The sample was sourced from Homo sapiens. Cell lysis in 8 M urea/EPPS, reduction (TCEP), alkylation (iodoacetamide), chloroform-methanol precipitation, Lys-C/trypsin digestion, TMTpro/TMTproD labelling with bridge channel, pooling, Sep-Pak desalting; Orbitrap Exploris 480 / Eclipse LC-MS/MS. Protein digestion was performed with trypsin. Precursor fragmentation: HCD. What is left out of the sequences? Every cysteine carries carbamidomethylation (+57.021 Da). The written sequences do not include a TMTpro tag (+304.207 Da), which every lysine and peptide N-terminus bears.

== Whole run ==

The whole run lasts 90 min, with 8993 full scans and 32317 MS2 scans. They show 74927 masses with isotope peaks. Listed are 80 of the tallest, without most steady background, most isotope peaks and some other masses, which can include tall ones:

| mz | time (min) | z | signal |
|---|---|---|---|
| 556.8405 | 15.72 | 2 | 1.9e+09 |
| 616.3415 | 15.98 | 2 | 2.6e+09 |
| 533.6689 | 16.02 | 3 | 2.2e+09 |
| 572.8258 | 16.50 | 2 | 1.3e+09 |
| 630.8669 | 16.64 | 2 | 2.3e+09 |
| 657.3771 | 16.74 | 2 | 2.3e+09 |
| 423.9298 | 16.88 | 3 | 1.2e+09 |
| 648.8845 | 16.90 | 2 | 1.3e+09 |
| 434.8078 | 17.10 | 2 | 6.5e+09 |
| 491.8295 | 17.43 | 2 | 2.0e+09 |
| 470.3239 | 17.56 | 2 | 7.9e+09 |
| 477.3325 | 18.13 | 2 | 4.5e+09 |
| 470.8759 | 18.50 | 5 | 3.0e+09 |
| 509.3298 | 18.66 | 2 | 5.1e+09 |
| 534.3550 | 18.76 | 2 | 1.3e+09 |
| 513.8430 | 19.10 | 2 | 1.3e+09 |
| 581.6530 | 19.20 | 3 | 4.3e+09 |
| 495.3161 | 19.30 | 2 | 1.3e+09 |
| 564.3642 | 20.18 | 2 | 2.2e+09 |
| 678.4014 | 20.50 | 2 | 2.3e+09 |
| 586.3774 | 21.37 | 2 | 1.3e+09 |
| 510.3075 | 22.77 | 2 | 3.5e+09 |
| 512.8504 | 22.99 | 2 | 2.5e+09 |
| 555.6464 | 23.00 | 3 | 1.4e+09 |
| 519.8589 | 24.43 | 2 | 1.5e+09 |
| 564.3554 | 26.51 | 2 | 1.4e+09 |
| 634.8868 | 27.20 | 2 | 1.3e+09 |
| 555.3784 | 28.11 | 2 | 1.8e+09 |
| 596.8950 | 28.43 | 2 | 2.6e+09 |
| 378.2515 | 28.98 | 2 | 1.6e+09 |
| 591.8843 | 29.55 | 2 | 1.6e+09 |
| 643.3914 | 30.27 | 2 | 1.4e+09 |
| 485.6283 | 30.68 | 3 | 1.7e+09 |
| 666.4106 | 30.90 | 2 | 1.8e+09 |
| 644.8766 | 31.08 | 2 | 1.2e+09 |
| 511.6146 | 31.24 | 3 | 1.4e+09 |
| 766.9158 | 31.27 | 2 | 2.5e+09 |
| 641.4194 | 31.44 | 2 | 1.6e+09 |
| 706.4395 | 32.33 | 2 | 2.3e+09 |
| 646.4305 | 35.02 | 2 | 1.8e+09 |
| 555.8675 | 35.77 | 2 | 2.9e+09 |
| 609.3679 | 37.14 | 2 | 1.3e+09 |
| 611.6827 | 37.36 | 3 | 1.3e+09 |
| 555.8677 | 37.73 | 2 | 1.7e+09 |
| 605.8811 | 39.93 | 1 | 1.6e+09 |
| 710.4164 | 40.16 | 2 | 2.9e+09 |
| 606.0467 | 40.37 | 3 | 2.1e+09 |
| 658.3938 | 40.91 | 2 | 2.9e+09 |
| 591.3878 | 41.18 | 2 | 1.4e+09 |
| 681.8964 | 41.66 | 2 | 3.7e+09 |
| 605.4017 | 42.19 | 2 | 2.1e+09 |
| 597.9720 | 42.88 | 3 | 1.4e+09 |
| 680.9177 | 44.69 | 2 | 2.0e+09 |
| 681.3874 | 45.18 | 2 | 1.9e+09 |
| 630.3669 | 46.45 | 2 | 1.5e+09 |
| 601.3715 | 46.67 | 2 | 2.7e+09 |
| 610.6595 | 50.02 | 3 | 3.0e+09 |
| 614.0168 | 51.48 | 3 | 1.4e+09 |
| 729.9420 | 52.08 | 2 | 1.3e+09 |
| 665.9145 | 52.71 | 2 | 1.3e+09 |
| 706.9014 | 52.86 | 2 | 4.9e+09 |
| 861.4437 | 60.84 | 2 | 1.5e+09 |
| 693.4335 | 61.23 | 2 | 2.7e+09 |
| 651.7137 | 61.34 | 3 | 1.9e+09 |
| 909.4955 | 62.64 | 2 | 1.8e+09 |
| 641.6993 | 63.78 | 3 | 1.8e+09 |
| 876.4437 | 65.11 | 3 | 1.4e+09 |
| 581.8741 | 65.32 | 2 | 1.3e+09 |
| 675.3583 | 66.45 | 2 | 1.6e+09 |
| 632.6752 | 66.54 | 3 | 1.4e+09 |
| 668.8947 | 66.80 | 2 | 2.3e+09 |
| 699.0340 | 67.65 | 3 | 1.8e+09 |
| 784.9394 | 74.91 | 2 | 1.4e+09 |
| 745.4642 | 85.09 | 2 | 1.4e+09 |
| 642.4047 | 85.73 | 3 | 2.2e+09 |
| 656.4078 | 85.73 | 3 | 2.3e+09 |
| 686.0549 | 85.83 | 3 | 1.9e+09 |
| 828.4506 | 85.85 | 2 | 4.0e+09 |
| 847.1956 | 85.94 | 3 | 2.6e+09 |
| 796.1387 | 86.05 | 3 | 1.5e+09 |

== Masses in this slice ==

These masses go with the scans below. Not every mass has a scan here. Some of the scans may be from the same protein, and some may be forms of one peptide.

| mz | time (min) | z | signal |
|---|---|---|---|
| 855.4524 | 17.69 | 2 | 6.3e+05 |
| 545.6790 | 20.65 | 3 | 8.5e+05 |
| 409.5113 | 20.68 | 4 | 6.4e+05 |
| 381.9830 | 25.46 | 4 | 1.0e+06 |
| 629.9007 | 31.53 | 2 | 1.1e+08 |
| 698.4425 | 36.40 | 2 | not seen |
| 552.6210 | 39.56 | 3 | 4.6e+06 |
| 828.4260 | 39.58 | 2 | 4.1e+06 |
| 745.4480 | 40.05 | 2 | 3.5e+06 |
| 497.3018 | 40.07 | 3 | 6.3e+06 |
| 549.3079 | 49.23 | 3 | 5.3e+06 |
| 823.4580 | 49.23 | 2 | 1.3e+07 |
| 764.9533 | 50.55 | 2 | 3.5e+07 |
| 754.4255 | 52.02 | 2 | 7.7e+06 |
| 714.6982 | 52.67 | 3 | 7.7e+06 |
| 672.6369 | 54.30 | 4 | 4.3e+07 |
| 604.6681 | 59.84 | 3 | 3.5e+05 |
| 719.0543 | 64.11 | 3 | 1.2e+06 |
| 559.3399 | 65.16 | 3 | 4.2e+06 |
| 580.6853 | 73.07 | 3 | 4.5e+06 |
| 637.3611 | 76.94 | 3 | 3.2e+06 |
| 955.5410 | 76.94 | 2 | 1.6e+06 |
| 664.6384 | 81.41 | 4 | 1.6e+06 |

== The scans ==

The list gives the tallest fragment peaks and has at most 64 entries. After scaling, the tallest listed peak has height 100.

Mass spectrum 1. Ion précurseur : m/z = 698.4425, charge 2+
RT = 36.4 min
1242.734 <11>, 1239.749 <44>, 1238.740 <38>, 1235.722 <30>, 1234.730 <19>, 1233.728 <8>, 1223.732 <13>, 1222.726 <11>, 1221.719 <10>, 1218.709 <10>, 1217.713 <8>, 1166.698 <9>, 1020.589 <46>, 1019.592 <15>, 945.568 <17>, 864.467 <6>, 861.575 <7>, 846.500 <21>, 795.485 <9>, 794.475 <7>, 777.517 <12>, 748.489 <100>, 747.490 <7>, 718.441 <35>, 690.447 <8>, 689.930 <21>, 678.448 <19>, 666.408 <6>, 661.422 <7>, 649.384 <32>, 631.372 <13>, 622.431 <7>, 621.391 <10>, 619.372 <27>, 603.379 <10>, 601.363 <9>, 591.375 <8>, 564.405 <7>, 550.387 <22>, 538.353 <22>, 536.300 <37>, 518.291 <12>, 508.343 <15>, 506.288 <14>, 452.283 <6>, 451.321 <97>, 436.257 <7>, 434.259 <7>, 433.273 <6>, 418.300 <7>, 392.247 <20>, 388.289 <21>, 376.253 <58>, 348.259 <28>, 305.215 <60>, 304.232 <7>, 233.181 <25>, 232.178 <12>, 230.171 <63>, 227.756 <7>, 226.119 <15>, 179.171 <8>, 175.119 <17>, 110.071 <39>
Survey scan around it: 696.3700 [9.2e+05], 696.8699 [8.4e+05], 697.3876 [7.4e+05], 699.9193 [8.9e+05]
Annotation:
451.321: y1 +K
550.387: y2 +V
678.448: y3 +Q
777.517: y4 +V
392.247: b1 +S
506.288: b2 +N
619.372: b3 +L
718.441: b4 +V
846.500: b5 +Q
945.568: b6 +V
661.422: y3-NH3
601.363: b3-H2O
591.375: a3
690.447: a4
689.930: precursor-NH3(2+)
305.215: cleaved tag
Proposed sequence: SNLVQVK
Confidence in the match: very strong
Protein: Zinc finger and BTB domain-containing protein 18 (ZBTB18, Q99592)

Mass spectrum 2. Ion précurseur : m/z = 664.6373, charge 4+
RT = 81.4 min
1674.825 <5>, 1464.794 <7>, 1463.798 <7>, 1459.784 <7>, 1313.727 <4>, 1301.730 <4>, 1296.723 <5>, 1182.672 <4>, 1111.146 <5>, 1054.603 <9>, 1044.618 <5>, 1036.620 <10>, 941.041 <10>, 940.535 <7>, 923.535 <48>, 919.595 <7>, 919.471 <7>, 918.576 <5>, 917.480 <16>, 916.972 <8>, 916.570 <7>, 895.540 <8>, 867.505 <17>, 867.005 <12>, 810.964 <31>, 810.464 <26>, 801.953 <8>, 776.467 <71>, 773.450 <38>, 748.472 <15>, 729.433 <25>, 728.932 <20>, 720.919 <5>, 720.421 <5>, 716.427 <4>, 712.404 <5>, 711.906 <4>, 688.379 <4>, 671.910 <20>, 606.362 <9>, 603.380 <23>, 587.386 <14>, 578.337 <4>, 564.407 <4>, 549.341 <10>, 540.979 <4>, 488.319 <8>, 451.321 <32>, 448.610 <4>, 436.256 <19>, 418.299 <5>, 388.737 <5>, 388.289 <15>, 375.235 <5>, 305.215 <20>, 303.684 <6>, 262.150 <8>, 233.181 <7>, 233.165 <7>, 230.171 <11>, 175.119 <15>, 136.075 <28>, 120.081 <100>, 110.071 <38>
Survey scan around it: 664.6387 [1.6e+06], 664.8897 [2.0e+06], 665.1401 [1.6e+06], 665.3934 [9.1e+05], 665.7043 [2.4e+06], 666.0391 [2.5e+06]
Annotation:
175.119: y1 +R
262.150: y2 +S
375.235: y3 +I
488.319: y4 +L
587.386: y5 +V
716.427: y6 +E
773.450: y7 +G
603.380: y8(2+) +K
671.910: y9(2+) +H
728.932: y10(2+) +N
810.464: y11(2+) +Y
867.005: y12(2+) +I
578.337: y12(3+)
940.535: y13(2+) +F
436.256: b1 +M
549.341: b2 +I
606.362: b3 +G
776.467: b5 +GL
923.535: b6 +F
1036.620: b7 +I
1313.727: b9 +YN
720.421: y10-NH3(2+)
801.953: y11-NH3(2+)
748.472: a5
895.540: a6
110.071: imm. H
120.081: imm. F
136.075: imm. Y
305.215: cleaved tag
720.919: y10-NH3(2+)+i
729.433: y10(2+)+i
810.964: y11(2+)+i
867.505: y12(2+)+i
941.041: y13(2+)+i
Proposed sequence: MIGGLFIYNHKGEVLISR
Confidence in the match: very strong
Protein: AP-2 complex subunit mu (AP2M1, Q96CW1)

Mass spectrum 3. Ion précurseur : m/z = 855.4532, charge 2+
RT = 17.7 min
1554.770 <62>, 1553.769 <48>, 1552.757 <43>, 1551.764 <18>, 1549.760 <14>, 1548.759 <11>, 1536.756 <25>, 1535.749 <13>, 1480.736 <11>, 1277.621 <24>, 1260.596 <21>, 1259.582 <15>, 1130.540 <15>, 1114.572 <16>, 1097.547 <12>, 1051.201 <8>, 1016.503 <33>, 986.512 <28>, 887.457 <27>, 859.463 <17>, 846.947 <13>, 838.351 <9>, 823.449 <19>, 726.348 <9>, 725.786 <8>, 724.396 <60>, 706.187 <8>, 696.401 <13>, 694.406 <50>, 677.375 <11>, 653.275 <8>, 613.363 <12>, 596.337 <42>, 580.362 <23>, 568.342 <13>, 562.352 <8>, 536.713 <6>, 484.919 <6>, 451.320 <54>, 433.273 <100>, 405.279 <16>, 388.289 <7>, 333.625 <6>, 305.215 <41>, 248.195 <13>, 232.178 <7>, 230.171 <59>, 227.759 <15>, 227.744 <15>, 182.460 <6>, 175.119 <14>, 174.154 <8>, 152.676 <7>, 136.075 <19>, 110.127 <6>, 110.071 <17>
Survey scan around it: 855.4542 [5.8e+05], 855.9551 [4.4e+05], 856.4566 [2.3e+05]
Annotation:
451.320: y1 +K
580.362: y2 +E
694.406: y3 +N
823.449: y4 +E
986.512: y5 +Y
1114.572: y6 +Q
433.273: b1 +Q
596.337: b2 +Y
724.396: b3 +Q
887.457: b4 +Y
1016.503: b5 +E
1130.540: b6 +N
1259.582: b7 +E
562.352: y2-H2O
677.375: y3-NH3
1097.547: y6-NH3
1260.596: y7-NH3
405.279: a1
568.342: a2
696.401: a3
859.463: a4
846.947: precursor-NH3(2+)
136.075: imm. Y
305.215: cleaved tag
Proposed sequence: QYQYENEK
Confidence in the match: very strong
Protein: Ankyrin repeat domain-containing protein 26 (ANKRD26, Q9UPS8)

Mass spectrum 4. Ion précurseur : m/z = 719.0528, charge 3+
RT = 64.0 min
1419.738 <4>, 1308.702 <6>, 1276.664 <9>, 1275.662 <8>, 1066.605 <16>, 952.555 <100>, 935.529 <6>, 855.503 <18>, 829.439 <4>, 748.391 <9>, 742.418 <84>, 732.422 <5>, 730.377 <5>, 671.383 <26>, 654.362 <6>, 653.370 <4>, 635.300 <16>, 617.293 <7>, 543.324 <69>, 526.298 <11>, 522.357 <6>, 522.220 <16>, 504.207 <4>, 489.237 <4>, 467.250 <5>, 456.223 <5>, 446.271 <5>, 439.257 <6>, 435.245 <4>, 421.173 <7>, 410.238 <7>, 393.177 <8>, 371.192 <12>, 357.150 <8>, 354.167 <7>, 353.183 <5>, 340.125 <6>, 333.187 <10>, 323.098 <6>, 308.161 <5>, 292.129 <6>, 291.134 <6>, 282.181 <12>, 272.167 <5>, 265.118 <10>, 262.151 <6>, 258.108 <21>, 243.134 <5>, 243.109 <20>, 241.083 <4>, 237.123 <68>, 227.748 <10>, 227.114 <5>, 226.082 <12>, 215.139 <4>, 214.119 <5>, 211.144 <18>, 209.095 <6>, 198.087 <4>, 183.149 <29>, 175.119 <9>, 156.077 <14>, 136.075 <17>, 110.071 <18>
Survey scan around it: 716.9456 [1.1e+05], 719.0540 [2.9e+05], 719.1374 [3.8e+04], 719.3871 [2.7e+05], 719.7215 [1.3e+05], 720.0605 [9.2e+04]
Annotation: no assignments
Proposed sequence: no confident match

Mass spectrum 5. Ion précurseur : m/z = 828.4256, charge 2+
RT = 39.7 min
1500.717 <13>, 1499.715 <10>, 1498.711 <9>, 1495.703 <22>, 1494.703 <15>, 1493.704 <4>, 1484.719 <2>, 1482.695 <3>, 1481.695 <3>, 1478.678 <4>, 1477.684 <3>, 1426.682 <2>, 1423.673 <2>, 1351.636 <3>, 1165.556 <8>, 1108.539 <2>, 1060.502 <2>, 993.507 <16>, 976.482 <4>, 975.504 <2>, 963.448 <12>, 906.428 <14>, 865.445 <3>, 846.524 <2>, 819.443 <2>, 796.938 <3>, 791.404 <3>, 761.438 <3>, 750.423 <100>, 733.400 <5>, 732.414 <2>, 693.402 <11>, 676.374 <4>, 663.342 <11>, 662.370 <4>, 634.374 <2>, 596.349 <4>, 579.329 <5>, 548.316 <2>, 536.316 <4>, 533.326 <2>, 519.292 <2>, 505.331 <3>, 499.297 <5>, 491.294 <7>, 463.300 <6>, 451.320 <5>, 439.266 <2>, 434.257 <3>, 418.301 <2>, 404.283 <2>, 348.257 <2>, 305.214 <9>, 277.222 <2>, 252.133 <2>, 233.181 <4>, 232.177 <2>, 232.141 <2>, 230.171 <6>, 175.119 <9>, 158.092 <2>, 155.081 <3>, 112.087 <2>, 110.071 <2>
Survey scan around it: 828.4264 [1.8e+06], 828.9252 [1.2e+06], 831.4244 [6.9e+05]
Annotation:
175.119: y1 +R
232.141: y2 +G
499.297: y5 +PGL
596.349: y6 +P
693.402: y7 +P
750.423: y8 +G
865.445: y9 +D
993.507: y10 +Q
1108.539: y11 +D
1165.556: y12 +G
491.294: b1 +W
548.316: b2 +G
663.342: b3 +D
791.404: b4 +Q
906.428: b5 +D
963.448: b6 +G
1060.502: b7 +P
158.092: y1-NH3
579.329: y6-NH3
676.374: y7-NH3
733.400: y8-NH3
975.504: y10-H2O
976.482: y10-NH3
463.300: a1
155.081: internal GP
252.133: internal GPP
519.292: internal PPPGLG
112.087: imm. R-NH3
305.214: cleaved tag
Proposed sequence: WGDQDGPPPGLGR
Confidence in the match: very strong
Protein: E3 ubiquitin-protein ligase HERC2 (HERC2, O95714)

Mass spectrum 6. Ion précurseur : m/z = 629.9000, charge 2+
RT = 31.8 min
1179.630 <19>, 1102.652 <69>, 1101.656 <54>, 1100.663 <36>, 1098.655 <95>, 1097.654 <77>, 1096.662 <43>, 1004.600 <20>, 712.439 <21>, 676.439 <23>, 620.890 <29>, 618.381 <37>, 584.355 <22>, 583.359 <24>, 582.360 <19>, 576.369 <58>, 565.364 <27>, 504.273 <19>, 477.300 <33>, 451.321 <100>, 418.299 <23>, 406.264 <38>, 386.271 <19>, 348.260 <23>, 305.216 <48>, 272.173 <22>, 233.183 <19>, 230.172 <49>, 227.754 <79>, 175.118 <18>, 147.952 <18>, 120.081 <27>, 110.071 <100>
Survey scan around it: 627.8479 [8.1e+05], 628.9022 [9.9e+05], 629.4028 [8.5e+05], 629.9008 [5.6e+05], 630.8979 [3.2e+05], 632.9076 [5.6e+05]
Annotation: no assignments
Proposed sequence: no peptide assigned

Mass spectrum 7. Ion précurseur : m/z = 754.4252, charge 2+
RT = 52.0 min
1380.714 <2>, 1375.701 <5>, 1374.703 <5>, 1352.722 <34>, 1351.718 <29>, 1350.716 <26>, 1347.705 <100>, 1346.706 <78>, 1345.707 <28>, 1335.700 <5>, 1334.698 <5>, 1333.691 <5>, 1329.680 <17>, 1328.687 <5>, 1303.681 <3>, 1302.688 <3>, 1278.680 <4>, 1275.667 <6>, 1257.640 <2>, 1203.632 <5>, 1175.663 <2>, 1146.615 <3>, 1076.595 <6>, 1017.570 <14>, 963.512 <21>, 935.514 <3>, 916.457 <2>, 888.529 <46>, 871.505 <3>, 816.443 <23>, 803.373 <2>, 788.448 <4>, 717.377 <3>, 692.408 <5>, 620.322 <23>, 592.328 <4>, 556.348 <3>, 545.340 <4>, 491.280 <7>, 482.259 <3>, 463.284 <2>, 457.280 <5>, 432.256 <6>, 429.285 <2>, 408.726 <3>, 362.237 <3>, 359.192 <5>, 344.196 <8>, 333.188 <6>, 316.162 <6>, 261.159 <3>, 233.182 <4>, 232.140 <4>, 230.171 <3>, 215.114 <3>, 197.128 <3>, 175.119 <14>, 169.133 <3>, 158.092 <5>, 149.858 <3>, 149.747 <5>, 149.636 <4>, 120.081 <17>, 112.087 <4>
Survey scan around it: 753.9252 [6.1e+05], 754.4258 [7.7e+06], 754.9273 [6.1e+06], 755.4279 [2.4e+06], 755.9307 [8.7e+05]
Annotation:
175.119: y1 +R
232.140: y2 +G
333.188: y3 +T
432.256: y4 +V
545.340: y5 +I
692.408: y6 +F
888.529: y8 +PV
1017.570: y9 +E
1146.615: y10 +E
362.237: b1 +G
491.280: b2 +E
620.322: b3 +E
717.377: b4 +P
816.443: b5 +V
963.512: b6 +F
1076.595: b7 +I
1175.663: b8 +V
158.092: y1-NH3
215.114: y2-NH3
316.162: y3-NH3
871.505: y8-NH3
463.284: a2
592.328: a3
788.448: a5
935.514: a6
344.196: internal PVF
457.280: internal PVFI
556.348: internal PVFIV
112.087: imm. R-NH3
120.081: imm. F
Proposed sequence: GEEPVFIVTGR
Confidence in the match: very strong
Protein: RNA-binding protein MEX3D (MEX3D, Q86XN8)

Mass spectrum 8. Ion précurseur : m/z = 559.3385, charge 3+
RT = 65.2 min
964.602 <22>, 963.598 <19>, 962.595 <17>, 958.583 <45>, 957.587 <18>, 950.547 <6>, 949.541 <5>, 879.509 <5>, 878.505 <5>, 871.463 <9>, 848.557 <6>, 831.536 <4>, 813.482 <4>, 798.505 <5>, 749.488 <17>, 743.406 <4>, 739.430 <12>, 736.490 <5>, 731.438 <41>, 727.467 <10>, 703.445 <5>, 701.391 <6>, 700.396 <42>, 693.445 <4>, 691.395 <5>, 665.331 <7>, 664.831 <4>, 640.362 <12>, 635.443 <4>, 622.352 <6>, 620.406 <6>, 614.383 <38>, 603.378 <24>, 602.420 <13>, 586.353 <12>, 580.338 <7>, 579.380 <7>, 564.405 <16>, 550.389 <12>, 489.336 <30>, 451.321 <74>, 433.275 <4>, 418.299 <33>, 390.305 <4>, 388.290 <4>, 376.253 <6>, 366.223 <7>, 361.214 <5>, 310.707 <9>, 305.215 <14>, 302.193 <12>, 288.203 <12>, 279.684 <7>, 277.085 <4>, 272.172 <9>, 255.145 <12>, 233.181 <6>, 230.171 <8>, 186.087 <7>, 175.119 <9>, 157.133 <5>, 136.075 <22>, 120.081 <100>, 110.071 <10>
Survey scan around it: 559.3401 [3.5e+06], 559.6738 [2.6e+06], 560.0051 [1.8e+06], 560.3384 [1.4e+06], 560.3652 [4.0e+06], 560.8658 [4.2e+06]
Annotation:
451.321: y1 +K
614.383: y2 +Y
727.467: y3 +I
798.505: y4 +A
418.299: b1 +L
489.336: b2 +A
603.378: b3 +N
731.438: b4 +Q
878.505: b5 +F
949.541: b6 +A
586.353: b3-NH3
390.305: a1
703.445: a4
186.087: internal AN
120.081: imm. F
136.075: imm. Y
305.215: cleaved tag
879.509: b5+i
Proposed sequence: LANQFAIYK
Confidence in the match: very strong
Protein: Leucine-rich PPR motif-containing protein, mitochondrial (LRPPRC, P42704)

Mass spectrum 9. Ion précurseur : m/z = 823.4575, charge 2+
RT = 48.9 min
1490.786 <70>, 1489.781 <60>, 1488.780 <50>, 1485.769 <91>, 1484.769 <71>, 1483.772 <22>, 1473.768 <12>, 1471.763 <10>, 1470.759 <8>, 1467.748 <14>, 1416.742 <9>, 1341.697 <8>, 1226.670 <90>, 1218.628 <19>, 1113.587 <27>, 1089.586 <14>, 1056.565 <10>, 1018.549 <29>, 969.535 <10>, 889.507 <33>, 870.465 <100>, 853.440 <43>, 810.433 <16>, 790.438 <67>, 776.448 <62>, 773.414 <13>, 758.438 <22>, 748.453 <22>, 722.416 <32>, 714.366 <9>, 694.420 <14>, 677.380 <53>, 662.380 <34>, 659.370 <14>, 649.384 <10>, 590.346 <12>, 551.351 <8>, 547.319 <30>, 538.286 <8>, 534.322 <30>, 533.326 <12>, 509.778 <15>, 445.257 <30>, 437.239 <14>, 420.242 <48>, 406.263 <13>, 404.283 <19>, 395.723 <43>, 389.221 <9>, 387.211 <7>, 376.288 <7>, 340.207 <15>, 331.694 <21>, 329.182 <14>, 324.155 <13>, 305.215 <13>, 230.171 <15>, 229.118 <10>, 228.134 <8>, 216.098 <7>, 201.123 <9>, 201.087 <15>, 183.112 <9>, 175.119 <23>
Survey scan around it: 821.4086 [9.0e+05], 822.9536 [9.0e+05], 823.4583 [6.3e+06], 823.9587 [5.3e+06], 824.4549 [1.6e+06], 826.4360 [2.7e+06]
Annotation:
175.119: y1 +R
547.319: y5
773.414: y7 +PE
387.211: y7(2+)
870.465: y8 +P
969.535: y9 +V
1056.565: y10 +S
1113.587: y11 +G
1226.670: y12 +L
420.242: b1 +D
533.326: b2 +L
590.346: b3 +G
677.380: b4 +S
776.448: b5 +V
853.440: y8-NH3
659.370: b4-H2O
758.438: b5-H2O
649.384: a4
748.453: a5
324.155: internal PPE
437.239: internal PPEL
538.286: internal PPELT
305.215: cleaved tag
Proposed sequence: DLGSVPPELTASR
Confidence in the match: very strong
Protein: Segment polarity protein dishevelled homolog DVL-2 (DVL2, O14641)

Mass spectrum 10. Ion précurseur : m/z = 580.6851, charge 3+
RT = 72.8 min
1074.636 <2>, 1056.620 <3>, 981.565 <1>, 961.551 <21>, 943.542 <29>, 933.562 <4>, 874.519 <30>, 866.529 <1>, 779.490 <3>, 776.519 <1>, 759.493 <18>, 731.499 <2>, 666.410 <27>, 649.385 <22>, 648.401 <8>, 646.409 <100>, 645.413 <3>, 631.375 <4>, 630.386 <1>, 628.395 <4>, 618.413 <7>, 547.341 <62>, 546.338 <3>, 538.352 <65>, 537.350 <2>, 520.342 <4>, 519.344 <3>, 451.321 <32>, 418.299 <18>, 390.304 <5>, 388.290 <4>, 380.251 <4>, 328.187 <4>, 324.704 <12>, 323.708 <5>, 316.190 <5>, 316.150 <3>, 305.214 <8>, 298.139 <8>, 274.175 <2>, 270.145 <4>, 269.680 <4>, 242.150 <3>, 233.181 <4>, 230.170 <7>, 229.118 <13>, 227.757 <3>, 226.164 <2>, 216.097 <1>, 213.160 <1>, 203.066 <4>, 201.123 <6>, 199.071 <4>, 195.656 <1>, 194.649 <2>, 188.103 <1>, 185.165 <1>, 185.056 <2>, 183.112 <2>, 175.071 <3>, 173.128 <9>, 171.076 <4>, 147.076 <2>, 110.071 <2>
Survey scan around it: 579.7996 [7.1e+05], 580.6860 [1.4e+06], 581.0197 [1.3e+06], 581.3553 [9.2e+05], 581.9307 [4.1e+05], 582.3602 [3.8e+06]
Annotation:
451.321: y1 +K
226.164: y1(2+)
538.352: y2 +S
269.680: y2(2+)
666.410: y3 +Q
779.490: y4 +L
866.529: y5 +S
418.299: b1 +I
547.341: b2 +E
646.409: b3 +V
759.493: b4 +L
874.519: b5 +D
961.551: b6 +S
1074.636: b7 +L
520.342: y2-H2O
648.401: y3-H2O
649.385: y3-NH3
324.704: y3-H2O(2+)
628.395: b3-H2O
943.542: b6-H2O
1056.620: b7-H2O
390.304: a1
519.344: a2
618.413: a3
731.499: a4
933.562: a6
173.128: internal SL-CO
175.071: internal DS-CO
183.112: internal SL-H2O
185.056: internal DS-H2O
185.165: internal VL-CO
188.103: internal QS-CO
201.123: internal SL
203.066: internal DS
213.160: internal VL
216.097: internal QS
229.118: internal EV
242.150: internal LQ
298.139: internal LDS-H2O
316.150: internal LDS
328.187: internal VLD
305.214: cleaved tag
Proposed sequence: IEVLDSLQSK
Confidence in the match: very strong
Protein: Mitofusin-2 (MFN2, O95140)

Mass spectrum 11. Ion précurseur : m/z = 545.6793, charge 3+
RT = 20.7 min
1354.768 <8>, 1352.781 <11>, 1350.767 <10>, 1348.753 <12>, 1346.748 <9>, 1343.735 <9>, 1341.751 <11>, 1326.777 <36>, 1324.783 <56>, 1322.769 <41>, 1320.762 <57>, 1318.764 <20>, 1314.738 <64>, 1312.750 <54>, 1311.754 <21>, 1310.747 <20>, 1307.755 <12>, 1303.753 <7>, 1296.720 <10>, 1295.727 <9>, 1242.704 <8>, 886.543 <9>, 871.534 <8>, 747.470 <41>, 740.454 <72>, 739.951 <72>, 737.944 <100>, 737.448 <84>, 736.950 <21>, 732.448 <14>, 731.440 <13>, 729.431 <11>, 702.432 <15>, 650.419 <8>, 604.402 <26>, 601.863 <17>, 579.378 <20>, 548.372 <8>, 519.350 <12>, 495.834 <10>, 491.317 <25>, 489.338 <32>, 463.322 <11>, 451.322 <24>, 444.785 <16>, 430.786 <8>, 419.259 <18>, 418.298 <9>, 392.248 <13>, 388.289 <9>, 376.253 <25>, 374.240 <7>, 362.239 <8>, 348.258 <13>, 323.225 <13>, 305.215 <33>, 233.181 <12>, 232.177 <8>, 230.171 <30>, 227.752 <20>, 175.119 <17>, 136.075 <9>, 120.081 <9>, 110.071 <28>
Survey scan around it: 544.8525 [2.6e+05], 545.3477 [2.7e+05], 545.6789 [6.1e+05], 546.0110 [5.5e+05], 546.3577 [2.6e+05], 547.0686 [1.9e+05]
Annotation:
451.322: y1 +K
579.378: y3 +GA
650.419: y4 +A
747.470: y5 +P
374.240: y5(2+)
392.248: b1 +S
491.317: b2 +V
604.402: b3 +L
444.785: b5(2+) +QR
886.543: y6-NH3
871.534: b5-NH3
463.322: a2
305.215: cleaved tag
Proposed sequence: SVLQRPAGAK
Confidence in the match: very strong
Protein: Segment polarity protein dishevelled homolog DVL-2 (DVL2, O14641)

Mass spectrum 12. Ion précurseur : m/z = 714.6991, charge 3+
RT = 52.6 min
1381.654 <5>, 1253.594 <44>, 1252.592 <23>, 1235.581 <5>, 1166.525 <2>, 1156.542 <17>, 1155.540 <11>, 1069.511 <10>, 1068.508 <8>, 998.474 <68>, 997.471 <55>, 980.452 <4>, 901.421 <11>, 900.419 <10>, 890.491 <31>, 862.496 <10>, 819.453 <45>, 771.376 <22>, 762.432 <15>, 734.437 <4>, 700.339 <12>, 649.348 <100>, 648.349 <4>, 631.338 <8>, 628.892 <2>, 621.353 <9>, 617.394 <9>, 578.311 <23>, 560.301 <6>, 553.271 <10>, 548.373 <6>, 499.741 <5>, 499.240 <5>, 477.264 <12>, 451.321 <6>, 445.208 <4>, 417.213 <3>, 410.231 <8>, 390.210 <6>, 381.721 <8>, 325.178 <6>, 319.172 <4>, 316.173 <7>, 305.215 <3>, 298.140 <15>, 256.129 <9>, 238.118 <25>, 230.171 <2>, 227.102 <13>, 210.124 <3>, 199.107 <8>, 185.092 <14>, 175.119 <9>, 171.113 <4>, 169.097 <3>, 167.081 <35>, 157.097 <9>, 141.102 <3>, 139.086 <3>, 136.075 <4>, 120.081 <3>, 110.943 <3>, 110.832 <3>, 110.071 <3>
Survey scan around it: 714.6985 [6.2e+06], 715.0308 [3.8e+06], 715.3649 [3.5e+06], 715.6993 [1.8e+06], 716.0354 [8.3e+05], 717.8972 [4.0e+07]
Annotation:
175.119: y1 +R
319.172: y3 +GS
390.210: y4 +A
553.271: y5 +Y
700.339: y6 +F
771.376: y7 +A
900.419: y8 +E
997.471: y9 +P
499.240: y9(2+)
1068.508: y10 +A
1155.540: y11 +S
1252.592: y12 +P
477.264: b2 +GD
578.311: b3 +T
649.348: b4 +A
762.432: b5 +L
819.453: b6 +G
890.491: b7 +A
980.452: y9-NH3
560.301: b3-H2O
631.338: b4-H2O
621.353: a4
734.437: a5
862.496: a7
141.102: internal AP-CO
157.097: internal PS-CO
167.081: internal PS-H2O
169.097: internal AP
171.113: internal LG
185.092: internal PS
199.107: internal PE-CO
227.102: internal PE
238.118: internal APS-H2O
256.129: internal APS
298.140: internal APE
445.208: internal PEAF
120.081: imm. F
136.075: imm. Y
305.215: cleaved tag
499.741: y9(2+)+i
901.421: y8+i
998.474: y9+i
1069.511: y10+i
Proposed sequence: GDTALGAPSAPEAFYAGSR
Confidence in the match: very strong
Protein: RNA-binding protein MEX3D (MEX3D, Q86XN8)

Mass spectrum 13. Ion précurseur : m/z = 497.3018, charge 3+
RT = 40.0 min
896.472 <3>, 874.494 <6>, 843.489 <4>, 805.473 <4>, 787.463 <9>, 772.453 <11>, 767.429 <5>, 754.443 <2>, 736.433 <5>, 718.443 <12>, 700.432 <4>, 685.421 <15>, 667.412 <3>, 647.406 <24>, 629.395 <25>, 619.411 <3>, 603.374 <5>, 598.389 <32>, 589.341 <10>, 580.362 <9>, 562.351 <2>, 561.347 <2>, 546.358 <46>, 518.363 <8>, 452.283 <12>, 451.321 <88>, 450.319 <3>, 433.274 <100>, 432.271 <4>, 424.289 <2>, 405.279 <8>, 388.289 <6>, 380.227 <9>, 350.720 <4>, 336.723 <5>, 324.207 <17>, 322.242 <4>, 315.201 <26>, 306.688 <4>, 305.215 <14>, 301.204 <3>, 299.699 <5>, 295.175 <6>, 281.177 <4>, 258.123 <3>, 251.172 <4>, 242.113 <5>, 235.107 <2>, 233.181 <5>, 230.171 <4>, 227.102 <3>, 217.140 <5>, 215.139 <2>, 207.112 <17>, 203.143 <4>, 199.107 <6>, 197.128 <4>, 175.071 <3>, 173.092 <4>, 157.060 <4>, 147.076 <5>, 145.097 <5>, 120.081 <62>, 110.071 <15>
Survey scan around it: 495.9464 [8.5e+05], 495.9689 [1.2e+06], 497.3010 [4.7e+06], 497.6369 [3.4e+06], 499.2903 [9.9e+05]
Annotation:
451.321: y1 +K
598.389: y2 +F
299.699: y2(2+)
685.421: y3 +S
772.453: y4 +S
843.489: y5 +A
433.274: b1 +Q
546.358: b2 +I
647.406: b3 +T
718.443: b4 +A
805.473: b5 +S
667.412: y3-H2O
754.443: y4-H2O
629.395: b3-H2O
700.432: b4-H2O
787.463: b5-H2O
874.494: b6-H2O
405.279: a1
518.363: a2
619.411: a3
145.097: internal TA-CO
147.076: internal SS-CO
157.060: internal SS-H2O
173.092: internal TA
175.071: internal SS
197.128: internal IT-H2O
207.112: internal SF-CO
215.139: internal IT
235.107: internal SF
120.081: imm. F
305.215: cleaved tag
Proposed sequence: QITASSFK
Confidence in the match: very strong
Protein: Coagulation factor V (F5, P12259)

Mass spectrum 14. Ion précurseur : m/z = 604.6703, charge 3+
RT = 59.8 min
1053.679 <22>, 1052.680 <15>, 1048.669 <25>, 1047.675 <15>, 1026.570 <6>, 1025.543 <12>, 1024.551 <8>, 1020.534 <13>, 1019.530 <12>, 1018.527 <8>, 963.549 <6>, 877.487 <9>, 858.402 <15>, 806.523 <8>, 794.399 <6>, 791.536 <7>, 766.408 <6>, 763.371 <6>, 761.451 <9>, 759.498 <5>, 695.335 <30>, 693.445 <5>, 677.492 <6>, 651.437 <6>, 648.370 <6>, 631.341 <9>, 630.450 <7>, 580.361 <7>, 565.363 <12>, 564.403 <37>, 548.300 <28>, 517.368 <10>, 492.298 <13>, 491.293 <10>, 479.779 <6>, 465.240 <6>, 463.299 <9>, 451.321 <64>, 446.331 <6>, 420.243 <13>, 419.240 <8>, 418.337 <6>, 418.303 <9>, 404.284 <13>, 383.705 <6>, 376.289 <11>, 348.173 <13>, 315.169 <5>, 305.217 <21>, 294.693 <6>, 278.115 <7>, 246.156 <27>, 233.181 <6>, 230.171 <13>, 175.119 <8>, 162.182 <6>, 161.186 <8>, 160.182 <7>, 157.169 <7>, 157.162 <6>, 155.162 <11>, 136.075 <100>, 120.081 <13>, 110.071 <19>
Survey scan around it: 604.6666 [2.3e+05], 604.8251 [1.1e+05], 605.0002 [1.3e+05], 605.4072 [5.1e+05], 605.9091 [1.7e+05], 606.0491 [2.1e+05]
Annotation:
451.321: y1 +K
564.403: y2 +L
677.492: y3 +L
791.536: y4 +N
420.243: b1 +D
548.300: b2 +Q
695.335: b3 +M[+15.9949]
858.402: b4 +Y
631.341: b3-CH4SO
794.399: b4-CH4SO
136.075: imm. Y
305.217: cleaved tag
Proposed sequence: DQM[+15.9949]YYNLLK
Confidence in the match: strong
Protein: Leucine-rich PPR motif-containing protein, mitochondrial (LRPPRC, P42704)

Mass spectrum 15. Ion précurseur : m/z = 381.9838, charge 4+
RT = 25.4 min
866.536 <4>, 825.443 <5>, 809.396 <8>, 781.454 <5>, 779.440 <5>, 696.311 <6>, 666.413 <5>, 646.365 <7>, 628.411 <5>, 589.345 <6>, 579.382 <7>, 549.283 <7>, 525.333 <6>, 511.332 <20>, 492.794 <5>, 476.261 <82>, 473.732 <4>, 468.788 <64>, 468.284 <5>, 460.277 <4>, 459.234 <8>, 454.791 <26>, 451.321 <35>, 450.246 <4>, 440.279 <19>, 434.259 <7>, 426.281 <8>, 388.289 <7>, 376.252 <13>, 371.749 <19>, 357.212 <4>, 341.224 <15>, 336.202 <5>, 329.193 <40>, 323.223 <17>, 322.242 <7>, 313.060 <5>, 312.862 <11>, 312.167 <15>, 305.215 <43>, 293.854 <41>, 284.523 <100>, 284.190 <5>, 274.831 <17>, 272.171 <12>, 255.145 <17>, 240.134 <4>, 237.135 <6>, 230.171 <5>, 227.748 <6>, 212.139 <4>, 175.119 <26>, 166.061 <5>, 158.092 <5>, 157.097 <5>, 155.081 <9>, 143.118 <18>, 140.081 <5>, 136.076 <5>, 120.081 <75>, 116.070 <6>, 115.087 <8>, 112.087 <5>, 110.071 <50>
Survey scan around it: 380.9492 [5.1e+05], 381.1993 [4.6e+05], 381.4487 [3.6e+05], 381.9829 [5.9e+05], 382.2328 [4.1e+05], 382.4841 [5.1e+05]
Annotation:
175.119: y1 +R
272.171: y2 +P
329.193: y3 +G
476.261: y4 +F
589.345: y5 +I
646.365: y6 +G
376.252: b1 +A
323.223: b3(2+) +IR
371.749: b4(2+) +P
440.279: b5(2+) +H
293.854: b5(3+)
468.788: b6(2+) +G
312.862: b6(3+)
525.333: b7(2+) +I
158.092: y1-NH3
255.145: y2-NH3
312.167: y3-NH3
459.234: y4-NH3
628.411: b3-NH3
460.277: b6-NH3(2+)
155.081: internal GP
110.071: imm. H
112.087: imm. R-NH3
120.081: imm. F
305.215: cleaved tag
Proposed sequence: AIRPHGIFGPR
Confidence in the match: very strong
Protein: Sterol-4-alpha-carboxylate 3-dehydrogenase, decarboxylating (NSDHL, Q15738)

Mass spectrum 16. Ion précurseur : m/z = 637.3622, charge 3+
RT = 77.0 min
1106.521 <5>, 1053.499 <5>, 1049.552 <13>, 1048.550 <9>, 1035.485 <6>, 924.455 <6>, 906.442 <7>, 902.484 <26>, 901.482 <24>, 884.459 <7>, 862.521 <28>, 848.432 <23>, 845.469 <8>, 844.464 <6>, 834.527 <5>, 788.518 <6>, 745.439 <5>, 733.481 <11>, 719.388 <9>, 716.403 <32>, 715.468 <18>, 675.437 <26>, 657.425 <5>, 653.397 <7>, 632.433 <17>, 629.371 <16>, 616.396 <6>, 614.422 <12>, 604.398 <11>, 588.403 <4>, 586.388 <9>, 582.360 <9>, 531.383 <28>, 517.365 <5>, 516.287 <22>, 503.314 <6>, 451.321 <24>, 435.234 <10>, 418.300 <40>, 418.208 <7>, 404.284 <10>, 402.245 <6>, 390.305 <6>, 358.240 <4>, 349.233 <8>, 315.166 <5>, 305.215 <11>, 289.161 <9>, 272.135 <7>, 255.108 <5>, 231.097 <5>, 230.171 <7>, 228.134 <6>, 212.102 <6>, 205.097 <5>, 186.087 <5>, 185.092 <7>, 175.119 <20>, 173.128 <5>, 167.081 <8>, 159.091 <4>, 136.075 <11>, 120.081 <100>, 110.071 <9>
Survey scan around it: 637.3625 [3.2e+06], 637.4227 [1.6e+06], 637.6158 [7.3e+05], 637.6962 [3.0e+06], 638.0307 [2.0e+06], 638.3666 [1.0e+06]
Annotation:
175.119: y1 +R
289.161: y2 +N
402.245: y3 +I
516.287: y4 +N
629.371: y5 +I
716.403: y6 +S
844.464: y7 +Q
901.482: y8 +G
1048.550: y9 +F
418.300: b1 +L
531.383: b2 +L
632.433: b3 +T
733.481: b4 +T
862.521: b5 +E
272.135: y2-NH3
884.459: y8-NH3
614.422: b3-H2O
715.468: b4-H2O
390.305: a1
834.527: a5
186.087: internal GQ
205.097: internal FG
228.134: internal IN
231.097: internal TE
315.166: internal SIN
120.081: imm. F
305.215: cleaved tag
902.484: y8+i
Proposed sequence: LLTTEFGQSININR
Confidence in the match: very strong
Protein: E3 ubiquitin-protein ligase HERC2 (HERC2, O95714)

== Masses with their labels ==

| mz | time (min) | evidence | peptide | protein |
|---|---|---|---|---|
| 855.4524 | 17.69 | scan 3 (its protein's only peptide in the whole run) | QYQYENEK | ANKRD26 (rests on one peptide) |
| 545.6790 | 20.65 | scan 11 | SVLQRPAGAK | DVL2 |
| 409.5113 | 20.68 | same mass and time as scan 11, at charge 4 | SVLQRPAGAK | DVL2 |
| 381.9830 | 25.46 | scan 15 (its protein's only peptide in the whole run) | AIRPHGIFGPR | NSDHL (rests on one peptide) |
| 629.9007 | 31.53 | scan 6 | unknown | - |
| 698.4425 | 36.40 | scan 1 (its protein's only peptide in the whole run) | SNLVQVK | ZBTB18 (rests on one peptide) |
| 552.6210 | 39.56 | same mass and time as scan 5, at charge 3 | WGDQDGPPPGLGR | HERC2 |
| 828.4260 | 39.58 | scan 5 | WGDQDGPPPGLGR | HERC2 |
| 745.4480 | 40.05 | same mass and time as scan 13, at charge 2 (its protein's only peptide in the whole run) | QITASSFK | F5 (rests on one peptide) |
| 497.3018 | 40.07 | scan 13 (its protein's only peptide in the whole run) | QITASSFK | F5 (rests on one peptide) |
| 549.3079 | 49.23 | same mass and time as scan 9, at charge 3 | DLGSVPPELTASR | DVL2 |
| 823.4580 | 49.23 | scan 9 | DLGSVPPELTASR | DVL2 |
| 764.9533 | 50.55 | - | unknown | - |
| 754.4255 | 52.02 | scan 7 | GEEPVFIVTGR | MEX3D |
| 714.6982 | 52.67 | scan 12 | GDTALGAPSAPEAFYAGSR | MEX3D |
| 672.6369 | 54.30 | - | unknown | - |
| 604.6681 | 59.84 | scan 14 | DQM[+15.9949]YYNLLK | LRPPRC |
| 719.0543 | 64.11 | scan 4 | unknown | - |
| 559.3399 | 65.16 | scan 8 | LANQFAIYK | LRPPRC |
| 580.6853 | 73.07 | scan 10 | IEVLDSLQSK | MFN2 |
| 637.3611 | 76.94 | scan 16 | LLTTEFGQSININR | HERC2 |
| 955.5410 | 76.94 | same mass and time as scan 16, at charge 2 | LLTTEFGQSININR | HERC2 |
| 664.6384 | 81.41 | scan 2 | MIGGLFIYNHKGEVLISR | AP2M1 |

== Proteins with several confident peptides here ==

- Scans 5 and 16: 2 peptides of E3 ubiquitin-protein ligase HERC2 (HERC2, O95714). These scans cover residues 1881-1893 and 3781-3794 of its 4834 residues.
- Scans 7 and 12: 2 peptides of RNA-binding protein MEX3D (MEX3D, Q86XN8). These scans cover residues 219-229 and 392-410 of its 651 residues.
- Scans 8 and 14: 2 peptides of Leucine-rich PPR motif-containing protein, mitochondrial (LRPPRC, P42704). These scans cover residues 955-963 and 1244-1252 of its 1394 residues.
- Scans 9 and 11: 2 peptides of Segment polarity protein dishevelled homolog DVL-2 (DVL2, O14641). These scans cover residues 45-54 and 706-718 of its 736 residues.